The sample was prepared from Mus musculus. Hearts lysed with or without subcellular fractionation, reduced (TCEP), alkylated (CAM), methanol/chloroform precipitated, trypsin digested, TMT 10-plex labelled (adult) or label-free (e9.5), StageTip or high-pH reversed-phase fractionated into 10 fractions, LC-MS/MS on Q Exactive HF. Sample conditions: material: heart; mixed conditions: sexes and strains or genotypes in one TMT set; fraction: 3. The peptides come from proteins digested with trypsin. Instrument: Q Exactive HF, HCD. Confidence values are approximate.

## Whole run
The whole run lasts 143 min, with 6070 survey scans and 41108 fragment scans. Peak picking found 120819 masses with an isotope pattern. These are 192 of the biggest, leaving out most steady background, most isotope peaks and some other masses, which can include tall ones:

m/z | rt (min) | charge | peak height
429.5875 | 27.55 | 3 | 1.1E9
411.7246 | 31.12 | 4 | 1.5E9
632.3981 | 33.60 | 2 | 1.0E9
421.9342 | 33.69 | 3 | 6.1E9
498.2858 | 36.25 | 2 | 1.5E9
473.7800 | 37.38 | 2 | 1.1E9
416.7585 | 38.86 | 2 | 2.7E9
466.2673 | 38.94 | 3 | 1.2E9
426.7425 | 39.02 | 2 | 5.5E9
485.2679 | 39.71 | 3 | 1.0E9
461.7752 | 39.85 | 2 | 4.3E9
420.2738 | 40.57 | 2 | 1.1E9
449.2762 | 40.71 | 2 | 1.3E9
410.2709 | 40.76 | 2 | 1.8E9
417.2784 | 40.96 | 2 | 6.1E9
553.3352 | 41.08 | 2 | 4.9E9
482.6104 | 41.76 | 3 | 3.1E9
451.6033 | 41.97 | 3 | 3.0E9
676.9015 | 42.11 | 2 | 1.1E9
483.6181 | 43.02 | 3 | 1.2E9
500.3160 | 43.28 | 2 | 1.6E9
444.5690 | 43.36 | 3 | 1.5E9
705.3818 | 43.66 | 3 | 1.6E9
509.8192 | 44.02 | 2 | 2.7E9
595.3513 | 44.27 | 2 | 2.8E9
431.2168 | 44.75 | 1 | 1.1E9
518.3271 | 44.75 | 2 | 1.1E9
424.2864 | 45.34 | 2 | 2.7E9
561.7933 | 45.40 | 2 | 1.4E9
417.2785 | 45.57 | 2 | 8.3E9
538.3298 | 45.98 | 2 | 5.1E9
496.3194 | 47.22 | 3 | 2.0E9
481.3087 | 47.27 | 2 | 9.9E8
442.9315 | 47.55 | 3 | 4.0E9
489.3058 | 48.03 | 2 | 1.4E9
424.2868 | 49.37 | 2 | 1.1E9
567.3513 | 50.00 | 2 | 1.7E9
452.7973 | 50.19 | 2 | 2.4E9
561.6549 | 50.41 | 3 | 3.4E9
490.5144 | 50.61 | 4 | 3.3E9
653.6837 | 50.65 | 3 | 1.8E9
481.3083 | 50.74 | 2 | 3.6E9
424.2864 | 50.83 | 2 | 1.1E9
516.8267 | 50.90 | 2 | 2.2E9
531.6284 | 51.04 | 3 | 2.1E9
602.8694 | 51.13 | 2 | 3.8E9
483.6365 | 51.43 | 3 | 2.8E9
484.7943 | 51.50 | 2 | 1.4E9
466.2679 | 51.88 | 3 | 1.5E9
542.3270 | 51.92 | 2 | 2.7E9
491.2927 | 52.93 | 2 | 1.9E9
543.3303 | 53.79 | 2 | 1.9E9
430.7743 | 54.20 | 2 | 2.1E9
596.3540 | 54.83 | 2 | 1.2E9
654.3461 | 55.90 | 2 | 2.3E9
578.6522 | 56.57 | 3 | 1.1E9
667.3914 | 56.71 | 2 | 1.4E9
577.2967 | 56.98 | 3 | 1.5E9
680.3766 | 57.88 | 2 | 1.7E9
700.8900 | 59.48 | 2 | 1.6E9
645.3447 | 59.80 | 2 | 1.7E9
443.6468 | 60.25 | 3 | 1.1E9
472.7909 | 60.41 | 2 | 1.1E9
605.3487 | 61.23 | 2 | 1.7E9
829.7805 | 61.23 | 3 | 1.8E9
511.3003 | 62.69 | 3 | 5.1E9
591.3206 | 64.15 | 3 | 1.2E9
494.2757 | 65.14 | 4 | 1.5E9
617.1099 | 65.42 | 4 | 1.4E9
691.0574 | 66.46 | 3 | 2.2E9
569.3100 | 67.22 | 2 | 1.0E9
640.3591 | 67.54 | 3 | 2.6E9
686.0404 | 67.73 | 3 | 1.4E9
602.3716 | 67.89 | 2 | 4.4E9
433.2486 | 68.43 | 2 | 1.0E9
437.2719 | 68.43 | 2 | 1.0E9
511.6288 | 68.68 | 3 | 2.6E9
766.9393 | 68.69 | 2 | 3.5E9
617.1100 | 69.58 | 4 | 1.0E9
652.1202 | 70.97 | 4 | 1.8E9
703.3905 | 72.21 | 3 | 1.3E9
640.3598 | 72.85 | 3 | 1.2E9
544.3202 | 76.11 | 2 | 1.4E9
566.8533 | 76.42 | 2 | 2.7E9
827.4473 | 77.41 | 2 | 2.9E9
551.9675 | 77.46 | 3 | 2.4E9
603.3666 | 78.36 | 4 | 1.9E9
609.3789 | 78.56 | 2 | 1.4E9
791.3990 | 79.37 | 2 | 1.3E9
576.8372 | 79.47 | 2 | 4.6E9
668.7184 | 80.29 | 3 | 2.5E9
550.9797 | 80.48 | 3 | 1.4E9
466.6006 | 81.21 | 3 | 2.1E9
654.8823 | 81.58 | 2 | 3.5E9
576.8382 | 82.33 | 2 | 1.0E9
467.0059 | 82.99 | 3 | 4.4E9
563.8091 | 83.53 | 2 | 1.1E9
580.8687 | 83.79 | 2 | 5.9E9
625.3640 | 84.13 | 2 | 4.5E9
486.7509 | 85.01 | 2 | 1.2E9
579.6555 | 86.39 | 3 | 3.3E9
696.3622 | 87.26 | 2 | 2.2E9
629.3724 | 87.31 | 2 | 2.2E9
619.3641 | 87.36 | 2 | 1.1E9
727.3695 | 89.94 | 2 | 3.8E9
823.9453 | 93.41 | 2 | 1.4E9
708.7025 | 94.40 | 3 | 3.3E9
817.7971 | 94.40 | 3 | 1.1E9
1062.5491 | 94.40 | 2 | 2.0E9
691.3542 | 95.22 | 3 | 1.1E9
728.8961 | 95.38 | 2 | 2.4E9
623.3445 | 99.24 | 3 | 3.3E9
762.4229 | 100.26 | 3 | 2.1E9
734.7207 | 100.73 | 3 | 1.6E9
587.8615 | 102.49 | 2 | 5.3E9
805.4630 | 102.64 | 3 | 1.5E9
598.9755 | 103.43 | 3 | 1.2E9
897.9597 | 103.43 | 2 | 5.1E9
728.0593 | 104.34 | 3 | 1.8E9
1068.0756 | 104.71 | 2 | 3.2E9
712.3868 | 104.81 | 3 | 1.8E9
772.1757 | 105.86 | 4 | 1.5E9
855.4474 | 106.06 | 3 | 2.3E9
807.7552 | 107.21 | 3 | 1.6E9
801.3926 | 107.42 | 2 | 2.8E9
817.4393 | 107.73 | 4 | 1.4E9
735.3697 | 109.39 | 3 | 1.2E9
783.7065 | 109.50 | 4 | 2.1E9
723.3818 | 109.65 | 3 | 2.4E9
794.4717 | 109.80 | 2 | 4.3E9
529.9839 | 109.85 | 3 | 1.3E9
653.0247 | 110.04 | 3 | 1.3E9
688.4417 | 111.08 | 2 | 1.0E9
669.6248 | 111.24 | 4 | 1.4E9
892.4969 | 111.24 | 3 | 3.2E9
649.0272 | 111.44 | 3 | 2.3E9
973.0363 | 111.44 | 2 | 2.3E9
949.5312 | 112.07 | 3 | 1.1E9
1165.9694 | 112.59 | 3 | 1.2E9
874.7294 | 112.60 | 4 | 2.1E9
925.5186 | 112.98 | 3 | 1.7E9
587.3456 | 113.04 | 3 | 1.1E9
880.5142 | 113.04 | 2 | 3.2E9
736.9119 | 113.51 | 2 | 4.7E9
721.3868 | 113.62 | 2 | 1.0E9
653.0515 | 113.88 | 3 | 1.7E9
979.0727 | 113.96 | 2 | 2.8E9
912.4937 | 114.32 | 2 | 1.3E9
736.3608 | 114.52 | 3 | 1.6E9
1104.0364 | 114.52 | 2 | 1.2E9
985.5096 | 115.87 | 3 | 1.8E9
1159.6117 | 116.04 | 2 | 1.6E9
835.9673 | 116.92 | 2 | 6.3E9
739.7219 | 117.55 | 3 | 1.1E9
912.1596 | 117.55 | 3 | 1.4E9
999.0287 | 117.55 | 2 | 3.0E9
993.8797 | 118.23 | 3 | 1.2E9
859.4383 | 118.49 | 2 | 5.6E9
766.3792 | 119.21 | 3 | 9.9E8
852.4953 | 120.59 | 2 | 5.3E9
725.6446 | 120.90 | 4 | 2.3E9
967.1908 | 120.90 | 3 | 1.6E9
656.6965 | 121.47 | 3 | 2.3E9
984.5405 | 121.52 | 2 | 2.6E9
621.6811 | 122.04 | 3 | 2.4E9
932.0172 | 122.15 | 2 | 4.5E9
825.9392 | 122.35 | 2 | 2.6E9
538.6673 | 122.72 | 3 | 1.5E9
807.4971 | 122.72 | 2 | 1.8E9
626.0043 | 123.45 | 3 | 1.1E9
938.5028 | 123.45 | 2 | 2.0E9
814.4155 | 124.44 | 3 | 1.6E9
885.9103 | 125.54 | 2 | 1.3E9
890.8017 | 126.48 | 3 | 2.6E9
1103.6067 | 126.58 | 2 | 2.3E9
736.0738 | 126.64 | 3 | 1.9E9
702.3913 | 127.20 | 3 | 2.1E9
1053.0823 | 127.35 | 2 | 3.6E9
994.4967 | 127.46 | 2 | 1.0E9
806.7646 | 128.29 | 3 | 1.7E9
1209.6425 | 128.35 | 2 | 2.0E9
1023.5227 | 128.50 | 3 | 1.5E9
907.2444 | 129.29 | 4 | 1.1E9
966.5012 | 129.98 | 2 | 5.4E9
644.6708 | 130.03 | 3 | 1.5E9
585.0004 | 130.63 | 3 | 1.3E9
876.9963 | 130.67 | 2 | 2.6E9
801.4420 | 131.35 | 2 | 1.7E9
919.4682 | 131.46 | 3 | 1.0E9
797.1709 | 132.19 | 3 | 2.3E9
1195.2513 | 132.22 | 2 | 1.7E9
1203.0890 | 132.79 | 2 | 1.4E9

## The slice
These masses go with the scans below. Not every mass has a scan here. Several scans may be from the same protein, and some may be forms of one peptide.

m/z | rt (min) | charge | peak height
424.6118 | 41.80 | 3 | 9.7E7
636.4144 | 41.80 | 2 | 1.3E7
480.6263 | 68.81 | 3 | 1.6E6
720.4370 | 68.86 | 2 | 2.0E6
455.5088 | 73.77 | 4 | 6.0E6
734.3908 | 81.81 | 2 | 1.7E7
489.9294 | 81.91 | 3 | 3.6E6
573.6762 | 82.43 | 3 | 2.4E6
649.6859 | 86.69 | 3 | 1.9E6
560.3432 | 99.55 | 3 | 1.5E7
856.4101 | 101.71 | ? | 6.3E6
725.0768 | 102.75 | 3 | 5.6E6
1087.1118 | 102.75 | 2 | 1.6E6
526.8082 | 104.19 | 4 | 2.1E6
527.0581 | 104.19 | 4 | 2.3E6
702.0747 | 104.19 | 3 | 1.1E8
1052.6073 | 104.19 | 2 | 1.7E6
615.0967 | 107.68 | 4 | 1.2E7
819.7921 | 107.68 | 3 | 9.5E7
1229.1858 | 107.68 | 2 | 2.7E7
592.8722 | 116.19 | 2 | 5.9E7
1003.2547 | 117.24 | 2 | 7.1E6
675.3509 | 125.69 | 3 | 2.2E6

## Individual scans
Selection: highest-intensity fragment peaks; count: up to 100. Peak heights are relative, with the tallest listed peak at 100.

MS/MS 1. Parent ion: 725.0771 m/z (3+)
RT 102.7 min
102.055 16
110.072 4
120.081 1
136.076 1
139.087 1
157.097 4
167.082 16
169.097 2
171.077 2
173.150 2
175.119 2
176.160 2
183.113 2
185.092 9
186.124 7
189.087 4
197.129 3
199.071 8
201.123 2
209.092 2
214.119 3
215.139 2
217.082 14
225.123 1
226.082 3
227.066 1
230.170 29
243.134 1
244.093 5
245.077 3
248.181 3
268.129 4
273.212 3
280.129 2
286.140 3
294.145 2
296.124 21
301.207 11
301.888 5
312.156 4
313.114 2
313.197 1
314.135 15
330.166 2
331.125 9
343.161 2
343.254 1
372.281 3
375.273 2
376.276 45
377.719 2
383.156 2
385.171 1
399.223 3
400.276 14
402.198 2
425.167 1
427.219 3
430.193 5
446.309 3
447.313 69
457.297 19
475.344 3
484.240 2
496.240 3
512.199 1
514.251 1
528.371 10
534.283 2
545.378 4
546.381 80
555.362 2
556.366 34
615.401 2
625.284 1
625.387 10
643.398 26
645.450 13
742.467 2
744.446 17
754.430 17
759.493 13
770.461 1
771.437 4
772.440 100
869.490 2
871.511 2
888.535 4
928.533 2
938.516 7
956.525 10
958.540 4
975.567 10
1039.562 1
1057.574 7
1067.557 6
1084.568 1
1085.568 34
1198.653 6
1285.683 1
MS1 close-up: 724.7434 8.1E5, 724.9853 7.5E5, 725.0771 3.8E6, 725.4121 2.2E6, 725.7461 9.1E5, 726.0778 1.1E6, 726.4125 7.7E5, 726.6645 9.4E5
Candidate peptides:
  (+229.16)-AVGVSEPSEISENVVAK(+229.16) 0.99
Interpreted peaks: b6 = 772.440; y3 = 546.381; y2 = 447.313; y1 = 376.276; b4 = 556.366; b9 = 1085.568; tag ion = 230.170; b5 = 643.398; internal SEP-H2O = 296.124; b3 = 457.297; a6 = 744.446; b6-H2O = 754.430; internal PS-H2O = 167.082; imm. E = 102.055; internal SEP = 314.135; internal SE = 217.082; b2 = 400.276; y5 = 759.493; y4 = 645.450; b1 = 301.207; y3-H2O = 528.371; y7 = 975.567; b5-H2O = 625.387; b8 = 956.525; internal PS = 185.092; internal SEN = 331.125; internal SE-H2O = 199.071; internal NV-CO = 186.124; a9 = 1057.574; b8-H2O = 938.516; b9-H2O = 1067.557; b10 = 1198.653; internal EN = 244.093; internal SENV = 430.193; y6 = 888.535; internal SE-CO = 189.087; internal VG = 157.097; y7-NH3 = 958.540; internal SEI-H2O = 312.156; internal NV = 214.119; internal PSEI = 427.219; internal EN-H2O = 226.082; a1 = 273.212; a2 = 372.281; b7 = 869.490; a8 = 928.533; internal ENV = 343.161; a5 = 615.401; internal SEN-H2O = 313.114; internal IS = 201.123; internal IS-H2O = 183.113; internal SEI = 330.166; y6-NH3 = 871.511; internal EI-CO = 215.139; y5-NH3 = 742.467; internal EI = 243.134; internal PSEIS = 514.251; internal EI-H2O = 225.123; b11 = 1285.683

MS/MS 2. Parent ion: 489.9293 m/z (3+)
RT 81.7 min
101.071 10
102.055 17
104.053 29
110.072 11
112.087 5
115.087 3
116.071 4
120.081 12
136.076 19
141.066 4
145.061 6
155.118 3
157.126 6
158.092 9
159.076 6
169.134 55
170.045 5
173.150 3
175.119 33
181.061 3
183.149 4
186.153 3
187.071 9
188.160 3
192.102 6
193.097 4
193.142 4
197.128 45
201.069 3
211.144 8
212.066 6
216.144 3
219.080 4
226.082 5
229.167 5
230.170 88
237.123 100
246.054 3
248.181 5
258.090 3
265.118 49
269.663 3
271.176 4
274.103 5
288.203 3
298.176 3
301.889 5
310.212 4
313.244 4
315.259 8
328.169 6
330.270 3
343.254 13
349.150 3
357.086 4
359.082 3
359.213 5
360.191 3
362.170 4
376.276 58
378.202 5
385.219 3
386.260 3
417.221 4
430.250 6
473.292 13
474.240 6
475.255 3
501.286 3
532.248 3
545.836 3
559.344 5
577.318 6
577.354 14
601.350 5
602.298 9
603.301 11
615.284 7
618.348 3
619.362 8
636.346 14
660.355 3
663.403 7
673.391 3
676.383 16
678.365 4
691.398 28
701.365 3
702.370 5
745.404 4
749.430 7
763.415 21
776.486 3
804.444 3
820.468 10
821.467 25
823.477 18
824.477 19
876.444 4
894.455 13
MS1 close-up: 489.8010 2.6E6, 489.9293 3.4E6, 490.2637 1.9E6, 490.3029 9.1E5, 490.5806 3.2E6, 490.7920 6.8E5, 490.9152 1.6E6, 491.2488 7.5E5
Candidate peptides:
  TYIPVMSGENK(+229.16) 0.99
Interpreted peaks: a2 = 237.123; tag ion = 230.170; y1 = 376.276; b2 = 265.118; imm. M = 104.053; y5 = 763.415; imm. Y = 136.076; imm. E = 102.055; y4 = 676.383; y6 = 894.455; y2-NH3 = 473.292; y3 = 619.362; internal PVM = 328.169; b3 = 378.202; internal SGE = 274.103; y3-H2O = 601.350; y6-H2O = 876.444; internal IPV = 310.212; y5-H2O = 745.404; b4 = 475.255; b3-H2O = 360.191

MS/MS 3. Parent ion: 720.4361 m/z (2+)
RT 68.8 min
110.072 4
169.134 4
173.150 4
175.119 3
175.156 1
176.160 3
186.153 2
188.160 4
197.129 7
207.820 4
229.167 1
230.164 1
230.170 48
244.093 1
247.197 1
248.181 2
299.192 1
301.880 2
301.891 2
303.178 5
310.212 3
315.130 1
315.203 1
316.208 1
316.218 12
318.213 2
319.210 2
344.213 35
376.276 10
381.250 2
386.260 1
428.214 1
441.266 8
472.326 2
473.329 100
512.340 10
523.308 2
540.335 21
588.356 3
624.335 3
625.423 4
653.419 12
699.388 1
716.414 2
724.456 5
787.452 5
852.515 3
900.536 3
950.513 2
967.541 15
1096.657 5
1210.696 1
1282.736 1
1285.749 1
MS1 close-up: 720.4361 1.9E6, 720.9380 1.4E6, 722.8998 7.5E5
Candidate peptides:
  (+229.16)-NPVIAQDPK(+229.16) 0.99
Interpreted peaks: y2 = 473.329; tag ion = 230.170; b1 = 344.213; b3 = 540.335; b7 = 967.541; b4 = 653.419; a1 = 316.218; a3 = 512.340; y1 = 376.276; b2 = 441.266; internal PV = 197.129; b5 = 724.456; y8 = 1096.657; y5 = 787.452; internal PV-CO = 169.134; a4 = 625.423; internal PVI = 310.212; y3 = 588.356; y6 = 900.536; internal PVIAQD = 624.335; b6 = 852.515; b7-NH3 = 950.513; y4 = 716.414; internal PVIA = 381.250; b3-NH3 = 523.308; y4-NH3 = 699.388; internal IAQD = 428.214; internal QD = 244.093; internal AQD = 315.130

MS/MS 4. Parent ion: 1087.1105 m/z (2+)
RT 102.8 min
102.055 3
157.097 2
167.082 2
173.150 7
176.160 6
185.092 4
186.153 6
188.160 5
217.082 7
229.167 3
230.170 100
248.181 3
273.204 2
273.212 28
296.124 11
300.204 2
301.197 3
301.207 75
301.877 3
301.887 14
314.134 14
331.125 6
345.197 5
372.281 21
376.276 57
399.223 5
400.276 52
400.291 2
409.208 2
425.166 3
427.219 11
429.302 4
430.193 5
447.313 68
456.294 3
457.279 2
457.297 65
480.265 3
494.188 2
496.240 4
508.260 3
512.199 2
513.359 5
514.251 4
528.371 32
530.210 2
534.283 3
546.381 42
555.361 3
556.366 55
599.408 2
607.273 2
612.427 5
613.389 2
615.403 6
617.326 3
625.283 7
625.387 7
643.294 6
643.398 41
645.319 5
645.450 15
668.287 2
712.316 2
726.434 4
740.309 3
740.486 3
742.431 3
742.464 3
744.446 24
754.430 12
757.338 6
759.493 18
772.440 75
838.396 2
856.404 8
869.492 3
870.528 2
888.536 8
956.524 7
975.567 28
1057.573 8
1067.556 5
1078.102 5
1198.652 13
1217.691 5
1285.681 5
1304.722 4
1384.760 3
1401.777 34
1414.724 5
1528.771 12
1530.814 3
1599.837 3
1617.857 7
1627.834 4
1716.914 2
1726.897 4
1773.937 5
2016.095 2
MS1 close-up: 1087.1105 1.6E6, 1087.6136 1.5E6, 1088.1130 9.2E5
Same neutral mass as scan 1, in a different charge state and at about the same time. Recurring here: that scan's b11, y1, y2, y3, y4, y5, y6 and y7.
Candidate peptides:
  (+229.16)-AVGVSEPSEISENVVAK(+229.16) 0.99
Interpreted peaks: tag ion = 230.170; b1 = 301.207; b6 = 772.440; y2 = 447.313; b3 = 457.297; y1 = 376.276; b4 = 556.366; b2 = 400.276; y3 = 546.381; b5 = 643.398; y11 = 1401.777; y3-H2O = 528.371; y7 = 975.567; a1 = 273.212; a6 = 744.446; a2 = 372.281; y5 = 759.493; y4 = 645.450; internal SEP = 314.134; b10 = 1198.652; b13 = 1528.771; b6-H2O = 754.430; internal PSEI = 427.219; internal SEP-H2O = 296.124; y6 = 888.536; b8 = 956.524; y13 = 1617.857; b5-H2O = 625.387; internal SE = 217.082; internal PSEISE = 643.294; a5 = 615.403; internal SEN = 331.125; b9-H2O = 1067.556; p-H2O²⁺ = 1078.102; y9 = 1217.691; b11 = 1285.681; b12 = 1414.724; y15 = 1773.937; internal SENV = 430.193; b14 = 1627.834; internal PSEIS = 514.251; y10 = 1304.722; internal PS = 185.092; a3 = 429.302; b15 = 1726.897; y12 = 1530.814; y13-H2O = 1599.837; b7 = 869.492; imm. E = 102.055; y11-NH3 = 1384.760; y5-NH3 = 742.464; internal PS-H2O = 167.082; internal VG = 157.097; y6-H2O = 870.528; y14 = 1716.914

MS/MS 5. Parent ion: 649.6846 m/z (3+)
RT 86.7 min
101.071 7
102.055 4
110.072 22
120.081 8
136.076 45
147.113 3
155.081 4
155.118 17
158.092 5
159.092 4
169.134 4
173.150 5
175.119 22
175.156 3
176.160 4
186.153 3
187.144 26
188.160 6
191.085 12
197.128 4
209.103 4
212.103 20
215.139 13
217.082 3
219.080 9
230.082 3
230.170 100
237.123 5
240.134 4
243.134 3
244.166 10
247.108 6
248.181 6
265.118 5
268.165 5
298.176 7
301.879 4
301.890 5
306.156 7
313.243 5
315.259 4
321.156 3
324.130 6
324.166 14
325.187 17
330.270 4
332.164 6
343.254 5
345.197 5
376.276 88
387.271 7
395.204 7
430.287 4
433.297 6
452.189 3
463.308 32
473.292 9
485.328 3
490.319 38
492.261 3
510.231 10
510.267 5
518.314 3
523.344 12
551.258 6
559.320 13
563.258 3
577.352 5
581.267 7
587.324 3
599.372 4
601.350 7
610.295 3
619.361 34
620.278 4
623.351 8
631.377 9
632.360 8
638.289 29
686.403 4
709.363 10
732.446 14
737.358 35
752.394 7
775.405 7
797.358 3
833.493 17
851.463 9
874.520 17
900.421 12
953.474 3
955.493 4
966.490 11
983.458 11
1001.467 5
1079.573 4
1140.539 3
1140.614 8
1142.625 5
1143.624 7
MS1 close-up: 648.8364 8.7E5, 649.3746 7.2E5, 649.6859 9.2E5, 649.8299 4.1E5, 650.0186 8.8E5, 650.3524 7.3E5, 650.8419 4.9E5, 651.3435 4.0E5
Candidate peptides:
  SVHADAGVYTITLENK(+229.16) 0.99
Interpreted peaks: tag ion = 230.170; y1 = 376.276; imm. Y = 136.076; y2 = 490.319; b8 = 737.358; y3 = 619.361; b7 = 638.289; imm. H = 110.072; y5 = 833.493; y4 = 732.446; b3 = 324.166; b9 = 900.421; b10-H2O = 983.458; a8 = 709.363; b5 = 510.231; y2-NH3 = 473.292; b4 = 395.204; b6 = 581.267; y3-H2O = 601.350; b3-H2O = 306.156; internal HAD = 324.130; b10 = 1001.467; imm. E = 102.055; b7-H2O = 620.278; b6-H2O = 563.258; a7 = 610.295

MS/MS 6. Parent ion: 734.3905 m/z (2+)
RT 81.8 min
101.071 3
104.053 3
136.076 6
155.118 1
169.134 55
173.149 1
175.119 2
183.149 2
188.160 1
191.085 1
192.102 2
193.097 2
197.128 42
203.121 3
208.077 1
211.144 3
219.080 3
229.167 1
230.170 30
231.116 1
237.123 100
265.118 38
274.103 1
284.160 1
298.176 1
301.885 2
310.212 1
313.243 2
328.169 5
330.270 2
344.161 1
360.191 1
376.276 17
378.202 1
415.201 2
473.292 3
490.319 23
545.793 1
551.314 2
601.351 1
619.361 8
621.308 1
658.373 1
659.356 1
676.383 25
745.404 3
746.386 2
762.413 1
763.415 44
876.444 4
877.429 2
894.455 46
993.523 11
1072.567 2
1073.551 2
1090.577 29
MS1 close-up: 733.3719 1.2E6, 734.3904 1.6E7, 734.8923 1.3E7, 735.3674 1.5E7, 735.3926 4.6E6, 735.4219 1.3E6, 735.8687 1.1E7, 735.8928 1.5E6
The same neutral mass as scan 2, in a different charge state and at about the same time. The peaks in common include scan 2's b2, b3, y1, y3, y4, y5 and y6.
Candidate peptides:
  TYIPVMSGENK(+229.16) 0.99
Interpreted peaks: a2 = 237.123; internal PV-CO = 169.134; y6 = 894.455; y5 = 763.415; internal PV = 197.128; b2 = 265.118; tag ion = 230.170; y8 = 1090.577; y4 = 676.383; y2 = 490.319; y1 = 376.276; y7 = 993.523; y3 = 619.361; imm. Y = 136.076; internal PVM = 328.169; y6-H2O = 876.444; y5-H2O = 745.404; internal IP = 211.144; y2-NH3 = 473.292; internal MS = 219.080; internal VM-CO = 203.121; imm. M = 104.053; y5-NH3 = 746.386; y6-NH3 = 877.429; internal PVMS = 415.201; y8-H2O = 1072.567; y8-NH3 = 1073.551; internal IP-CO = 183.149; internal MS-CO = 191.085; y4-NH3 = 659.356; y3-H2O = 601.351; b3 = 378.202; y8²⁺ = 545.793; y4-H2O = 658.373; internal IPV = 310.212; internal SGE = 274.103; internal VM = 231.116; b3-H2O = 360.191

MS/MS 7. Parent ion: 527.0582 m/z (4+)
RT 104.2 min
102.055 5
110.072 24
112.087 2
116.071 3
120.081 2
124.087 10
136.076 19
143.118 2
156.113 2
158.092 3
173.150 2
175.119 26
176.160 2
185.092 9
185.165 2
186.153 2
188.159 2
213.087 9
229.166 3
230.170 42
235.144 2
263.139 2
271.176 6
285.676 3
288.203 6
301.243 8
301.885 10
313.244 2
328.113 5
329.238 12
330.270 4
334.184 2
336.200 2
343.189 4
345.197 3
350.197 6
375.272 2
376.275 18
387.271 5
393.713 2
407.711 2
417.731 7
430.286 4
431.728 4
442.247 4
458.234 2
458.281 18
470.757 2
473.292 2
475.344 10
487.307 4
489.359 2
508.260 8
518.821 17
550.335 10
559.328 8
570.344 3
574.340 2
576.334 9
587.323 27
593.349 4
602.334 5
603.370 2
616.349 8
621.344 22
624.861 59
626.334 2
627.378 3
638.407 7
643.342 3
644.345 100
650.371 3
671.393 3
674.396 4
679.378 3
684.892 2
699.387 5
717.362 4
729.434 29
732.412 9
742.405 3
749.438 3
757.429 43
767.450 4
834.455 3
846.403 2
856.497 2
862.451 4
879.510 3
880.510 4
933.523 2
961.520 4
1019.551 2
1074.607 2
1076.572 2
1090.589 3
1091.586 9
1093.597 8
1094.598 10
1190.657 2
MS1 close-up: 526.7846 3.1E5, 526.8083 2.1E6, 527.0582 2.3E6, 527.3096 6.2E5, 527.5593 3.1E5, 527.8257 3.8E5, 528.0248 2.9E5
Candidate peptides:
  (+229.16)-VEEGIVPDK(+229.16)EYVLR at M+1 0.99
Interpreted peaks: b4 = 644.345; y8²⁺ = 624.861; b5 = 757.429; tag ion = 230.170; a5 = 729.434; b3 = 587.323; y1 = 175.119; imm. Y = 136.076; b2 = 458.281; y6²⁺ = 518.821; b1 = 329.238; y4 = 550.335; y7²⁺ = 576.334; internal PD = 213.087; internal PD-CO = 185.092; a1 = 301.243; a3 = 559.328; y8-NH3²⁺ = 616.349; y2-NH3 = 271.176; y2 = 288.203; internal PDK(+229.16)E = 699.387; internal DK(+229.16)E = 602.334; y3 = 387.271; imm. E = 102.055; a2 = 430.286; internal PDK(+229.16)EYV = 961.520; internal PDK(+229.16)EY = 862.451; internal K(+229.16)E = 487.307; y9²⁺ = 674.396; y1-NH3 = 158.092; y5 = 679.378; internal K(+229.16)EYV = 749.438; internal PDK(+229.16) = 570.344; internal K(+229.16)EY = 650.371; internal DK(+229.16) = 473.292; b6 = 856.497; internal YV-CO = 235.144; imm. R-NH3 = 112.087; internal YV = 263.139; b4-H2O = 626.334

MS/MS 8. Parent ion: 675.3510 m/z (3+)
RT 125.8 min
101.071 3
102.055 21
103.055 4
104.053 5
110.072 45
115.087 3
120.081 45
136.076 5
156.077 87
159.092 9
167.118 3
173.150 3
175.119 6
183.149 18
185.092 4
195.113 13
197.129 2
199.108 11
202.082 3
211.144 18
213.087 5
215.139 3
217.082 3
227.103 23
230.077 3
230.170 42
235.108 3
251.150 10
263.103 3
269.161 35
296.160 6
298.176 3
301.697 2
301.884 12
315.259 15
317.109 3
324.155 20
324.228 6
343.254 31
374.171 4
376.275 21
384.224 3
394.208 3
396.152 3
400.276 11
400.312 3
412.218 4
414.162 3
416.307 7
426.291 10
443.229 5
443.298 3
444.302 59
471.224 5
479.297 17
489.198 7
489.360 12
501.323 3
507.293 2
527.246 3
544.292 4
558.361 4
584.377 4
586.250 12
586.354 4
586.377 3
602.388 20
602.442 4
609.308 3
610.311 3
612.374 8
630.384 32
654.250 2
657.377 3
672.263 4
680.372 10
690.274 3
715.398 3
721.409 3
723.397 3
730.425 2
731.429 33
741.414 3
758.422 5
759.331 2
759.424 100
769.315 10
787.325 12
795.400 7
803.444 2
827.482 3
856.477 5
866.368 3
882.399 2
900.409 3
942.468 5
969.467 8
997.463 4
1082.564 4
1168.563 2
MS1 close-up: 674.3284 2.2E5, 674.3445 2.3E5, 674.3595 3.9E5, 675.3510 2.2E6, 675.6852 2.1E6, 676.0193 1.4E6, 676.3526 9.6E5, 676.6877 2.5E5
Candidate peptides:
  (+229.16)-LTWEPPEFDGGSPILH 0.99
Interpreted peaks: b4 = 759.424; y1 = 156.077; b2 = 444.302; imm. H = 110.072; imm. F = 120.081; tag ion = 230.170; y2 = 269.161; a4 = 731.429; b3 = 630.384; b1 = 343.254; internal EP = 227.103; imm. E = 102.055; internal EPP = 324.155; a3 = 602.388; internal PI-CO = 183.149; internal PI = 211.144; y4 = 479.297; a1 = 315.259; internal PP = 195.113; internal PPEFD = 586.250; internal EP-CO = 199.108; y7 = 680.372; b2-H2O = 426.291; y2-H2O = 251.150; imm. W = 159.092; b3-H2O = 612.374; a2 = 416.307; y8 = 795.400; internal PEFD = 489.198; internal PIL = 324.228; b5 = 856.477; y9 = 942.468; internal PPEF = 471.224; internal PEF = 374.171; b7 = 1082.564; internal SP = 185.092; b4-H2O = 741.414; internal SPI = 298.176; internal FD = 263.103; internal DGG = 230.077; internal PP-CO = 167.118; internal DGGS = 317.109; internal FD-CO = 235.108; internal GGS = 202.082; y11 = 1168.563

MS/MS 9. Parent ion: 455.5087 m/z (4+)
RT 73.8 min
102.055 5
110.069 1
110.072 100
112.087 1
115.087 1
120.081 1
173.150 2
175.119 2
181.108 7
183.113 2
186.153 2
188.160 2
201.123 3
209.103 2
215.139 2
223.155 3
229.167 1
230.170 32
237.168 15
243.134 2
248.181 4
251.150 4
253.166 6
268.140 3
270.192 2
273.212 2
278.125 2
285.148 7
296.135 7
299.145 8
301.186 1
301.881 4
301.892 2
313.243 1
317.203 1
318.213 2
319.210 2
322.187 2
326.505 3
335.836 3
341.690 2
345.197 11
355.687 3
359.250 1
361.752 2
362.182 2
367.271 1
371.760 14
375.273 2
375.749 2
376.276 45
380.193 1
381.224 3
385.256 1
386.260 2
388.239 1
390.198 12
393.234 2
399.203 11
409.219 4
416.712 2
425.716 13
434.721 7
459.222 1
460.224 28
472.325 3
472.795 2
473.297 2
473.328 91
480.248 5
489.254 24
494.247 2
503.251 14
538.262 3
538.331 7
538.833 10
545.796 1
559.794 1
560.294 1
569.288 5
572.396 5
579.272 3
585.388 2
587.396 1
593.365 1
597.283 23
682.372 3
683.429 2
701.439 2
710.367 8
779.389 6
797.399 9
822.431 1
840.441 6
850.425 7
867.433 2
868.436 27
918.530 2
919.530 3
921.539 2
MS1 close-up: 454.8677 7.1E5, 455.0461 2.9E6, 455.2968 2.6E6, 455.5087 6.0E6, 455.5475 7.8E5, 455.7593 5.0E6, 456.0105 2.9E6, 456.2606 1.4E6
Candidate peptides:
  (+229.16)-N(+0.98)DHISAHLEVPK(+229.16) 0.99
Interpreted peaks: imm. H = 110.072; y2 = 473.328; y1 = 376.276; tag ion = 230.170; b2 = 460.224; b6 = 868.436; b3 = 597.283; y2²⁺ = 237.168; b7²⁺ = 503.251; b6-H2O²⁺ = 425.716; b5-H2O²⁺ = 390.198; b5²⁺ = 399.203; b1 = 345.197; b5 = 797.399; b4 = 710.367; b3²⁺ = 299.145; b6-H2O = 850.425; b6²⁺ = 434.721; internal AH-CO = 181.108; internal SAH = 296.135; b5-H2O = 779.389; a6 = 840.441; imm. E = 102.055; a3 = 569.288; y3 = 572.396; internal HI = 251.150; internal HISA = 409.219; b3-H2O = 579.272; a4 = 682.372; b4²⁺ = 355.687; b7³⁺ = 335.836; internal IS = 201.123; internal HI-CO = 223.155; internal LE-CO = 215.139; internal IS-H2O = 183.113; internal LE = 243.134; y4-H2O = 683.429; internal HLE-H2O = 362.182; y4 = 701.439; internal AH = 209.103; internal SAH-H2O = 278.125; b7-H2O²⁺ = 494.247; internal AHL = 322.187; b8²⁺ M+1 = 560.294; b8²⁺ = 559.794; a1 = 317.203; internal HLE = 380.193; y1-NH3 = 359.250

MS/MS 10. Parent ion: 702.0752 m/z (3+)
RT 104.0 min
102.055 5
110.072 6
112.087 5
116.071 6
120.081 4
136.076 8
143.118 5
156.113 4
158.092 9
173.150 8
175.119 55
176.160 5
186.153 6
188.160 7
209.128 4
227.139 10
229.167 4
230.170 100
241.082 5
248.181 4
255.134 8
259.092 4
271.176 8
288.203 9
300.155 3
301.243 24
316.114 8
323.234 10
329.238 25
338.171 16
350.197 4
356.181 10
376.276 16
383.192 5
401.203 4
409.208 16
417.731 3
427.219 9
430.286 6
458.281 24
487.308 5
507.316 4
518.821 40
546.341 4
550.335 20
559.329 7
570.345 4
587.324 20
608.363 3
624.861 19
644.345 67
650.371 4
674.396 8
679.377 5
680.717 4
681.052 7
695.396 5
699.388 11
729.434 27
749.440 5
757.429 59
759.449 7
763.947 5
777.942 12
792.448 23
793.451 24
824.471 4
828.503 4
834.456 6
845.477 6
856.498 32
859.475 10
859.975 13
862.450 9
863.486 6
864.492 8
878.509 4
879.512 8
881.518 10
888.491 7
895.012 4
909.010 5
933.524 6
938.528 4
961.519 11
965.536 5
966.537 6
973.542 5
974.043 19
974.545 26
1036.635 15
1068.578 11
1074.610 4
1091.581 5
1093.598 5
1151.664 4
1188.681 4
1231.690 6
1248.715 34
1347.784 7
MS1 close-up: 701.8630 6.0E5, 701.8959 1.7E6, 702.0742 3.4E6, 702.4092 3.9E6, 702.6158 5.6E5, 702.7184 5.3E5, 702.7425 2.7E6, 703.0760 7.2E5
Candidate peptides:
  (+229.16)-VEEGIVPDK(+229.16)EYVLR 0.99
Interpreted peaks: tag ion = 230.170; b4 = 644.345; b5 = 757.429; y1 = 175.119; y6²⁺ = 518.821; y8 = 1248.715; b6 = 856.498; a5 = 729.434; b1 = 329.238; a1 = 301.243; b2 = 458.281; b3 = 587.324; y4 = 550.335; y8²⁺ = 624.861; y6 = 1036.635; b11²⁺ M+1 = 859.975; b10²⁺ = 777.942; b8 = 1068.578; internal PDK(+229.16)EYV = 961.519; internal PDK(+229.16)E = 699.388; b11²⁺ = 859.475; y2 = 288.203; internal PDK(+229.16)EY = 862.450; y1-NH3 = 158.092; imm. Y = 136.076; y2-NH3 = 271.176; y9²⁺ = 674.396; internal EEG = 316.114; y13²⁺ = 888.491; y11²⁺ = 759.449; a3 = 559.329; y9 = 1347.784; y8-NH3 = 1231.690; a2 = 430.286; imm. E = 102.055; internal K(+229.16)E = 487.308; imm. R-NH3 = 112.087; b12²⁺ = 909.010; y5 = 679.377; internal EE-H2O = 241.082; internal K(+229.16)EYV = 749.440; internal K(+229.16)EY = 650.371; y7 = 1151.664; a6 = 828.503; internal EE = 259.092; internal PDK(+229.16) = 570.345; internal EGI = 300.155

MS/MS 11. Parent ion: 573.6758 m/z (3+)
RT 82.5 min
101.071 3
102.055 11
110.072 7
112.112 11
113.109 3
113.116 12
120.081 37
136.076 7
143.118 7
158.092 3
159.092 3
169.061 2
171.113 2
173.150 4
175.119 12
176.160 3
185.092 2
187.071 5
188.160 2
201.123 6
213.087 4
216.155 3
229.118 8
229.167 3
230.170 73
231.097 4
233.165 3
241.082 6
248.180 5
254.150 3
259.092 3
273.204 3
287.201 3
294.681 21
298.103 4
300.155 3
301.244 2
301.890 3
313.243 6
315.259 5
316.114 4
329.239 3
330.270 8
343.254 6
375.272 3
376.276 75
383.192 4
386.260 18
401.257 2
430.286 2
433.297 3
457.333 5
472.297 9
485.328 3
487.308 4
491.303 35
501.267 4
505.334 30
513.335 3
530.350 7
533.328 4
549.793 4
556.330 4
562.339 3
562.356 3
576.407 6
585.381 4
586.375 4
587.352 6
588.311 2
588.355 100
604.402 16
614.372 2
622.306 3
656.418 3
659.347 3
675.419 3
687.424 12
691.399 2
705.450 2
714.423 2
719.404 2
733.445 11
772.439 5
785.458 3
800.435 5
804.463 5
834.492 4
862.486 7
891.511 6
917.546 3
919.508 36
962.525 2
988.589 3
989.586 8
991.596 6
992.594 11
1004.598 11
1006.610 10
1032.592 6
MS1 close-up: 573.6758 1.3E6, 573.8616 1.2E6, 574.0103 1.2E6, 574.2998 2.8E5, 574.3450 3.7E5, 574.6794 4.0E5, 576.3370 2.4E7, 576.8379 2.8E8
Candidate peptides:
  FK(+229.16)VEEGIVPDK(+229.16) 0.99
Interpreted peaks: y3 = 588.355; y1 = 376.276; tag ion = 230.170; imm. F = 120.081; b6 = 919.508; y2 = 491.303; b2 = 505.334; y3²⁺ = 294.681; b3 = 604.402; y4 = 687.424; a7 = 1004.598; imm. E = 102.055; b4 = 733.445; internal VE = 229.118; b5 = 862.486; internal GI-CO = 143.118; a3 = 576.407; internal EE-H2O = 241.082; a6 = 891.511; b7 = 1032.592; internal VE-CO = 201.123; internal K(+229.16)V = 457.333; internal EG = 187.071; internal EEG = 316.114; internal EEG-H2O = 298.103; internal PD = 213.087; internal EE-CO = 231.097; y8-NH3²⁺ = 549.793; internal K(+229.16)VE = 586.375; a5 = 834.492; internal EE = 259.092; internal EGI = 300.155; a4 = 705.450; internal EG-H2O = 169.061; internal GI = 171.113; internal PD-CO = 185.092

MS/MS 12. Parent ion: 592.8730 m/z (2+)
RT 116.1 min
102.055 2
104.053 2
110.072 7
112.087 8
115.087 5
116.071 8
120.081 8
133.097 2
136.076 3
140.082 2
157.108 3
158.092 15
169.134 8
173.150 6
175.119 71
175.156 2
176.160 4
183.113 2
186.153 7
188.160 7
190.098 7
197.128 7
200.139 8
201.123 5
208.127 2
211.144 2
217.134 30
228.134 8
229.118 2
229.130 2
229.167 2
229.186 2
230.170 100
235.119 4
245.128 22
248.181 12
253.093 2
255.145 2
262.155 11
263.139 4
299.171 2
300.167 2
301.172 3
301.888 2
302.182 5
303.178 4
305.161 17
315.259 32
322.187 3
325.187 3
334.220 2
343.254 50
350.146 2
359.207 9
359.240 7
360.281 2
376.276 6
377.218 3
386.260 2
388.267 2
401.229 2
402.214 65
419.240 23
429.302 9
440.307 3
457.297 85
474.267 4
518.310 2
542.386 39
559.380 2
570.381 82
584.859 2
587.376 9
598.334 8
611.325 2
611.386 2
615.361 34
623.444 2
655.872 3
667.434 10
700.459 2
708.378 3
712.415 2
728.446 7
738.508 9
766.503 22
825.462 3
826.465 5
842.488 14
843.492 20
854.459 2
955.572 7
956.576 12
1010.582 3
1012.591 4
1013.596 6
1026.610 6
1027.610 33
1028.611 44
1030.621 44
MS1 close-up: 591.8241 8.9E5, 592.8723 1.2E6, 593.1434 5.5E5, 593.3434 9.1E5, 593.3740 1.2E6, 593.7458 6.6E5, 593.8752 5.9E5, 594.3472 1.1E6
Candidate peptides:
  (+229.16)-LNIPVPFR 0.99
Interpreted peaks: tag ion = 230.170; b2 = 457.297; b3 = 570.381; y1 = 175.119; y3-NH3 = 402.214; b1 = 343.254; a3 = 542.386; y5 = 615.361; a1 = 315.259; internal PF-CO = 217.134; y3 = 419.240; b5 = 766.503; internal PF = 245.128; y2-NH3 = 305.161; y1-NH3 = 158.092; y7 = 842.488; b4 = 667.434; a2 = 429.302; a5 = 738.508; imm. F = 120.081; y5-NH3 = 598.334; internal NI-CO = 200.139; internal NI = 228.134; internal PV-CO = 169.134; imm. R-NH3 = 112.087; y6 = 728.446; internal PV = 197.128; y7-NH3 = 825.462; y1-H2O = 157.108; y2 = 322.187; internal NIP = 325.187; y4 = 518.310; y3-H2O = 401.229; internal IP = 211.144

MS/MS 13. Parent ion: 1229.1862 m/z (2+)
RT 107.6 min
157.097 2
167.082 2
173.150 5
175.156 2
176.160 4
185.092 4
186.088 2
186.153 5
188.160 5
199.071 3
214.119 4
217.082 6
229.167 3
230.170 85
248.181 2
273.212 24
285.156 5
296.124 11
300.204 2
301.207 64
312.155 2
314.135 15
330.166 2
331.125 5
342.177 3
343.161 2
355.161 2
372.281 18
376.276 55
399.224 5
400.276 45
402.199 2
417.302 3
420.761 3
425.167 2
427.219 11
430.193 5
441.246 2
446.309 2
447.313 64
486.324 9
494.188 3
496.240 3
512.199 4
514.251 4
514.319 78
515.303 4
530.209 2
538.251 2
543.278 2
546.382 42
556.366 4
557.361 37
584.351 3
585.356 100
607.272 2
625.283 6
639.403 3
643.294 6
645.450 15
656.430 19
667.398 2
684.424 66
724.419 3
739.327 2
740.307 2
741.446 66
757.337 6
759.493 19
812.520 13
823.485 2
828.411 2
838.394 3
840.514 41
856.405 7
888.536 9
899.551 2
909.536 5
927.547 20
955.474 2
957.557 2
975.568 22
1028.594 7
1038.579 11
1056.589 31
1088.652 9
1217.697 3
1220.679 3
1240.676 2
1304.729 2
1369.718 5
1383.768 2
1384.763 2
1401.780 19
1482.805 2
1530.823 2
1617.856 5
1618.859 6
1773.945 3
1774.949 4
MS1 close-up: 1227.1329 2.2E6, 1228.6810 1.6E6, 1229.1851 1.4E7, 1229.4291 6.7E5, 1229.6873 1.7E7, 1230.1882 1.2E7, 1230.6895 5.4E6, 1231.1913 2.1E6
Against scan 1, the neutral mass is about 284.15 Da heavier. Shared peaks include that scan's b2, y1, y2, y3, y4, y5, y6 and y7. Moved by the same mass: scan 1's b3 to 741.446 (b6 here), b4 to 840.514 (b7 here), b5 to 927.547 (b8 here), b6 to 1056.589 (b9 here), b8 to 1240.676 (b11 here).
Candidate peptides:
  (+229.16)-AVNAVGVSEPSEISENVVAK(+229.16) 0.99
Interpreted peaks: b4 = 585.356; tag ion = 230.170; b3 = 514.319; b6 = 741.446; b5 = 684.424; y2 = 447.313; b1 = 301.207; y1 = 376.276; b2 = 400.276; y3 = 546.382; b7 = 840.514; a4 = 557.361; b9 = 1056.589; a1 = 273.212; y7 = 975.568; b8 = 927.547; y5 = 759.493; a5 = 656.430; y11 = 1401.780; a2 = 372.281; internal SEP = 314.135; y4 = 645.450; a7 = 812.520; internal SEP-H2O = 296.124; internal PSEI = 427.219; b9-H2O = 1038.579; a3 = 486.324; y6 = 888.536; y8 = 1088.652; a9 = 1028.594; internal PSEISE = 643.294; y13 M+1 = 1618.859; internal SE = 217.082; b12 = 1369.718; internal SENV = 430.193; y13 = 1617.856; internal VNA = 285.156; b8-H2O = 909.536; internal SEN = 331.125; internal VN = 214.119; y15 M+1 = 1774.949; internal PSEIS = 514.251; internal PS = 185.092; y15 = 1773.945; internal NAVG = 342.177; y9 = 1217.697; b6-NH3 = 724.419; p-NH3²⁺ = 1220.679; internal SE-H2O = 199.071; b5-NH3 = 667.398; internal VG = 157.097; internal PS-H2O = 167.082; a8 = 899.551; y11-NH3 = 1384.763; y10 = 1304.729; y12 = 1530.823; b7-NH3 = 823.485; b13 = 1482.805; y11-H2O = 1383.768; internal SEI = 330.166; y7-H2O = 957.557; b11 = 1240.676; internal SEI-H2O = 312.155; internal ENV = 343.161; internal NA = 186.088

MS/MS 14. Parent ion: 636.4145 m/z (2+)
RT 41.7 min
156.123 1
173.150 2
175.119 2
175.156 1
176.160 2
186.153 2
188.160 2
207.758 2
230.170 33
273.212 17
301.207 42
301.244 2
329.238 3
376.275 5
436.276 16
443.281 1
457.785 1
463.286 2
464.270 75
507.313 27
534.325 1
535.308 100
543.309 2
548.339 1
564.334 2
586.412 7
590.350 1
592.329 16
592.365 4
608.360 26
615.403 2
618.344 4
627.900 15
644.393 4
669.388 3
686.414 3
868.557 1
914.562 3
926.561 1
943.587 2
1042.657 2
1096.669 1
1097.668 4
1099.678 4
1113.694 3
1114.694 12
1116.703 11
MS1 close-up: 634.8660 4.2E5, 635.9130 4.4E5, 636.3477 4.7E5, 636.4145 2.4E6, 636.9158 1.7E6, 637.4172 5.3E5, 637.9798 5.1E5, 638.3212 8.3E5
Candidate peptides:
  (+229.16)-VNSRPIK(+229.16) 0.90
Interpreted peaks: tag ion = 230.170; p-NH3²⁺ = 627.900; y3 = 586.412; y1 = 376.275; b4 = 686.414; b1 = 329.238; b4-NH3 = 669.388; a1 = 301.244; y6 = 943.587; y6-NH3 = 926.561; b2 = 443.281

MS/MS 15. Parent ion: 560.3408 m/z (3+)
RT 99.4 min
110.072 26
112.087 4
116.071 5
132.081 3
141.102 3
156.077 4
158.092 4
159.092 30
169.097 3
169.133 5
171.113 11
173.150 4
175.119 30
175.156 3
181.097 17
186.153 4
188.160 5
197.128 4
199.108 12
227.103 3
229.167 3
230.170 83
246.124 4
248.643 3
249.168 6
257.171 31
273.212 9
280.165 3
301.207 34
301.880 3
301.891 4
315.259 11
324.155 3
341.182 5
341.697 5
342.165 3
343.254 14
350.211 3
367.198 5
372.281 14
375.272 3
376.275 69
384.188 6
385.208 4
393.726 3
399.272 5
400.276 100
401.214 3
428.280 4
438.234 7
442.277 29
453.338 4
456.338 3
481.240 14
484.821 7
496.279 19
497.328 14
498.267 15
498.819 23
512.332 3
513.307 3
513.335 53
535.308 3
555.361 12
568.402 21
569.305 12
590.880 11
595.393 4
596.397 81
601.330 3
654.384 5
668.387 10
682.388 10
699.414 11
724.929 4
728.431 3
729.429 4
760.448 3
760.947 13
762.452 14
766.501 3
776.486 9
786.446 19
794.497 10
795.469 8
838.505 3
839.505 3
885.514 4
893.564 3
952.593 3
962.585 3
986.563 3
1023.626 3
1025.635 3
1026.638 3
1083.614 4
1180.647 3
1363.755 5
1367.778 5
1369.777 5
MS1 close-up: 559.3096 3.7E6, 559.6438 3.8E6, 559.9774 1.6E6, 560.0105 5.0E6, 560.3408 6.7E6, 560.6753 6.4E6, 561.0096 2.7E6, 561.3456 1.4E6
Candidate peptides:
  (+229.16)-AVPVPTVSWHK(+229.16) 0.99
Interpreted peaks: b2 = 400.276; tag ion = 230.170; b4 = 596.397; y1 = 376.275; y2 = 513.335; b1 = 301.207; y2²⁺ = 257.171; imm. W = 159.092; imm. H = 110.072; a4 = 568.402; y4 = 786.446; internal PT-H2O = 181.097; a2 = 372.281; b3 = 497.328; internal PT = 199.108; internal PT-CO = 171.113; y3 = 699.414; y3-NH3 = 682.388; b6 = 794.497; b6-H2O = 776.486; a1 = 273.212; internal VP-CO = 169.133; y3-NH3²⁺ = 341.697; y7 = 1083.614; y5 = 885.514; internal VP = 197.128; internal PTVS = 385.208; y4²⁺ = 393.726; b8-H2O = 962.585; a6 = 766.501; b7 = 893.564; y3²⁺ = 350.211; y6 = 986.563

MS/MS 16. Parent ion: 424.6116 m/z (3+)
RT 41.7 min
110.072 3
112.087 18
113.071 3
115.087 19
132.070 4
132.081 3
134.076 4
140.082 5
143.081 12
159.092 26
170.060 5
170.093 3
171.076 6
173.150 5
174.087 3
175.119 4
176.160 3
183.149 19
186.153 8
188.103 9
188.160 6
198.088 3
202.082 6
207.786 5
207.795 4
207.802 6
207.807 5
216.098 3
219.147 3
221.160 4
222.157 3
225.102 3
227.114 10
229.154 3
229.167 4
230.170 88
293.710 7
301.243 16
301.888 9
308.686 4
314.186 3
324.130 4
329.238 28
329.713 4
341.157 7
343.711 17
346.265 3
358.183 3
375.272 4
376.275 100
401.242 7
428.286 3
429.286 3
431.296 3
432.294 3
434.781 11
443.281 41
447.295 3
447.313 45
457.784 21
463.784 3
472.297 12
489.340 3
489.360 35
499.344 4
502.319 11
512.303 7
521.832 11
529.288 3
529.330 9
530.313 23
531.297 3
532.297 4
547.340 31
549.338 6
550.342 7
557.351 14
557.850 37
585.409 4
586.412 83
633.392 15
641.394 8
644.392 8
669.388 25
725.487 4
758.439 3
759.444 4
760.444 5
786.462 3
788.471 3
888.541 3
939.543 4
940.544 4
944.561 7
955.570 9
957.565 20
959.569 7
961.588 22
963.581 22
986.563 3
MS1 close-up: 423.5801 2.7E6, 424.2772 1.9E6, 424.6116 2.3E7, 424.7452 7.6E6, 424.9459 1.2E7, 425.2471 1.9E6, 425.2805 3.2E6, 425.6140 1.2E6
The same neutral mass as scan 14, in a different charge state and at about the same time. The peaks in common include that scan's b1, b2, y1 and y3.
Candidate peptides:
  (+229.16)-VNSRPIK(+229.16) 0.98
Interpreted peaks: y1 = 376.275; tag ion = 230.170; y3 = 586.412; b2 = 443.281; y2 = 489.360; b1 = 329.238; b4-NH3 = 669.388; b3 = 530.313; imm. R-NH3 = 112.087; b4²⁺ = 343.711; a1 = 301.243; y6²⁺ = 472.297; a3 = 502.319; b3-H2O = 512.303; y3²⁺ = 293.710; y4-NH3 = 725.487; y6-NH3²⁺ = 463.784; internal NSR = 358.183

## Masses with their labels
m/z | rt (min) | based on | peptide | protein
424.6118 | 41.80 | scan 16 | (+229.16)-VNSRPIK(+229.16) | Ttn
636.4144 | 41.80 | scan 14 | (+229.16)-VNSRPIK(+229.16) | Ttn
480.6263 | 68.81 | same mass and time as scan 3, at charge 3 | (+229.16)-NPVIAQDPK(+229.16) | Ttn
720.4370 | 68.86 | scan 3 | (+229.16)-NPVIAQDPK(+229.16) | Ttn
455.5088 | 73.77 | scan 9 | (+229.16)-N(+0.98)DHISAHLEVPK(+229.16) | Ttn
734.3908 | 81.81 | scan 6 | TYIPVMSGENK(+229.16) | Ttn
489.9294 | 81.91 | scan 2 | TYIPVMSGENK(+229.16) | Ttn
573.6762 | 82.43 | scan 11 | FK(+229.16)VEEGIVPDK(+229.16) | Ttn
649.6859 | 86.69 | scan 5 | SVHADAGVYTITLENK(+229.16) | Ttn
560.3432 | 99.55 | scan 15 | (+229.16)-AVPVPTVSWHK(+229.16) | Ttn
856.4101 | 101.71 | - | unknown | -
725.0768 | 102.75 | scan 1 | (+229.16)-AVGVSEPSEISENVVAK(+229.16) | Ttn
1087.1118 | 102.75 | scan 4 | (+229.16)-AVGVSEPSEISENVVAK(+229.16) | Ttn
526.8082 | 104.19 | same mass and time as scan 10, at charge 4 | (+229.16)-VEEGIVPDK(+229.16)EYVLR | Ttn
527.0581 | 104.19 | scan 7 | (+229.16)-VEEGIVPDK(+229.16)EYVLR at M+1 | Ttn
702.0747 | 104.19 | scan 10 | (+229.16)-VEEGIVPDK(+229.16)EYVLR | Ttn
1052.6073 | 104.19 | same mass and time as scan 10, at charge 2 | (+229.16)-VEEGIVPDK(+229.16)EYVLR | Ttn
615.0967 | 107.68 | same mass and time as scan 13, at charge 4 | (+229.16)-AVNAVGVSEPSEISENVVAK(+229.16) | Ttn
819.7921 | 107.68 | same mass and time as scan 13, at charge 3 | (+229.16)-AVNAVGVSEPSEISENVVAK(+229.16) | Ttn
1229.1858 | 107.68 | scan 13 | (+229.16)-AVNAVGVSEPSEISENVVAK(+229.16) | Ttn
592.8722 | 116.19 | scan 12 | (+229.16)-LNIPVPFR | Ttn
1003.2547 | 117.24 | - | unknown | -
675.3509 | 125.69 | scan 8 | (+229.16)-LTWEPPEFDGGSPILH | Ttn

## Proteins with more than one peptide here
- Scans 1, 2, 3, 4, 5, 6, 7, 8, 9, 10, 11, 12, 13, 14, 15 and 16: 12 peptides of Titin (Ttn, A2ASS6). These scans cover residues 16123-16129, 16133-16148, 16151-16170, 16193-16211, 16226-16253, 16287-16302, 16314-16324 and 16358-16366 of its 35213 residues.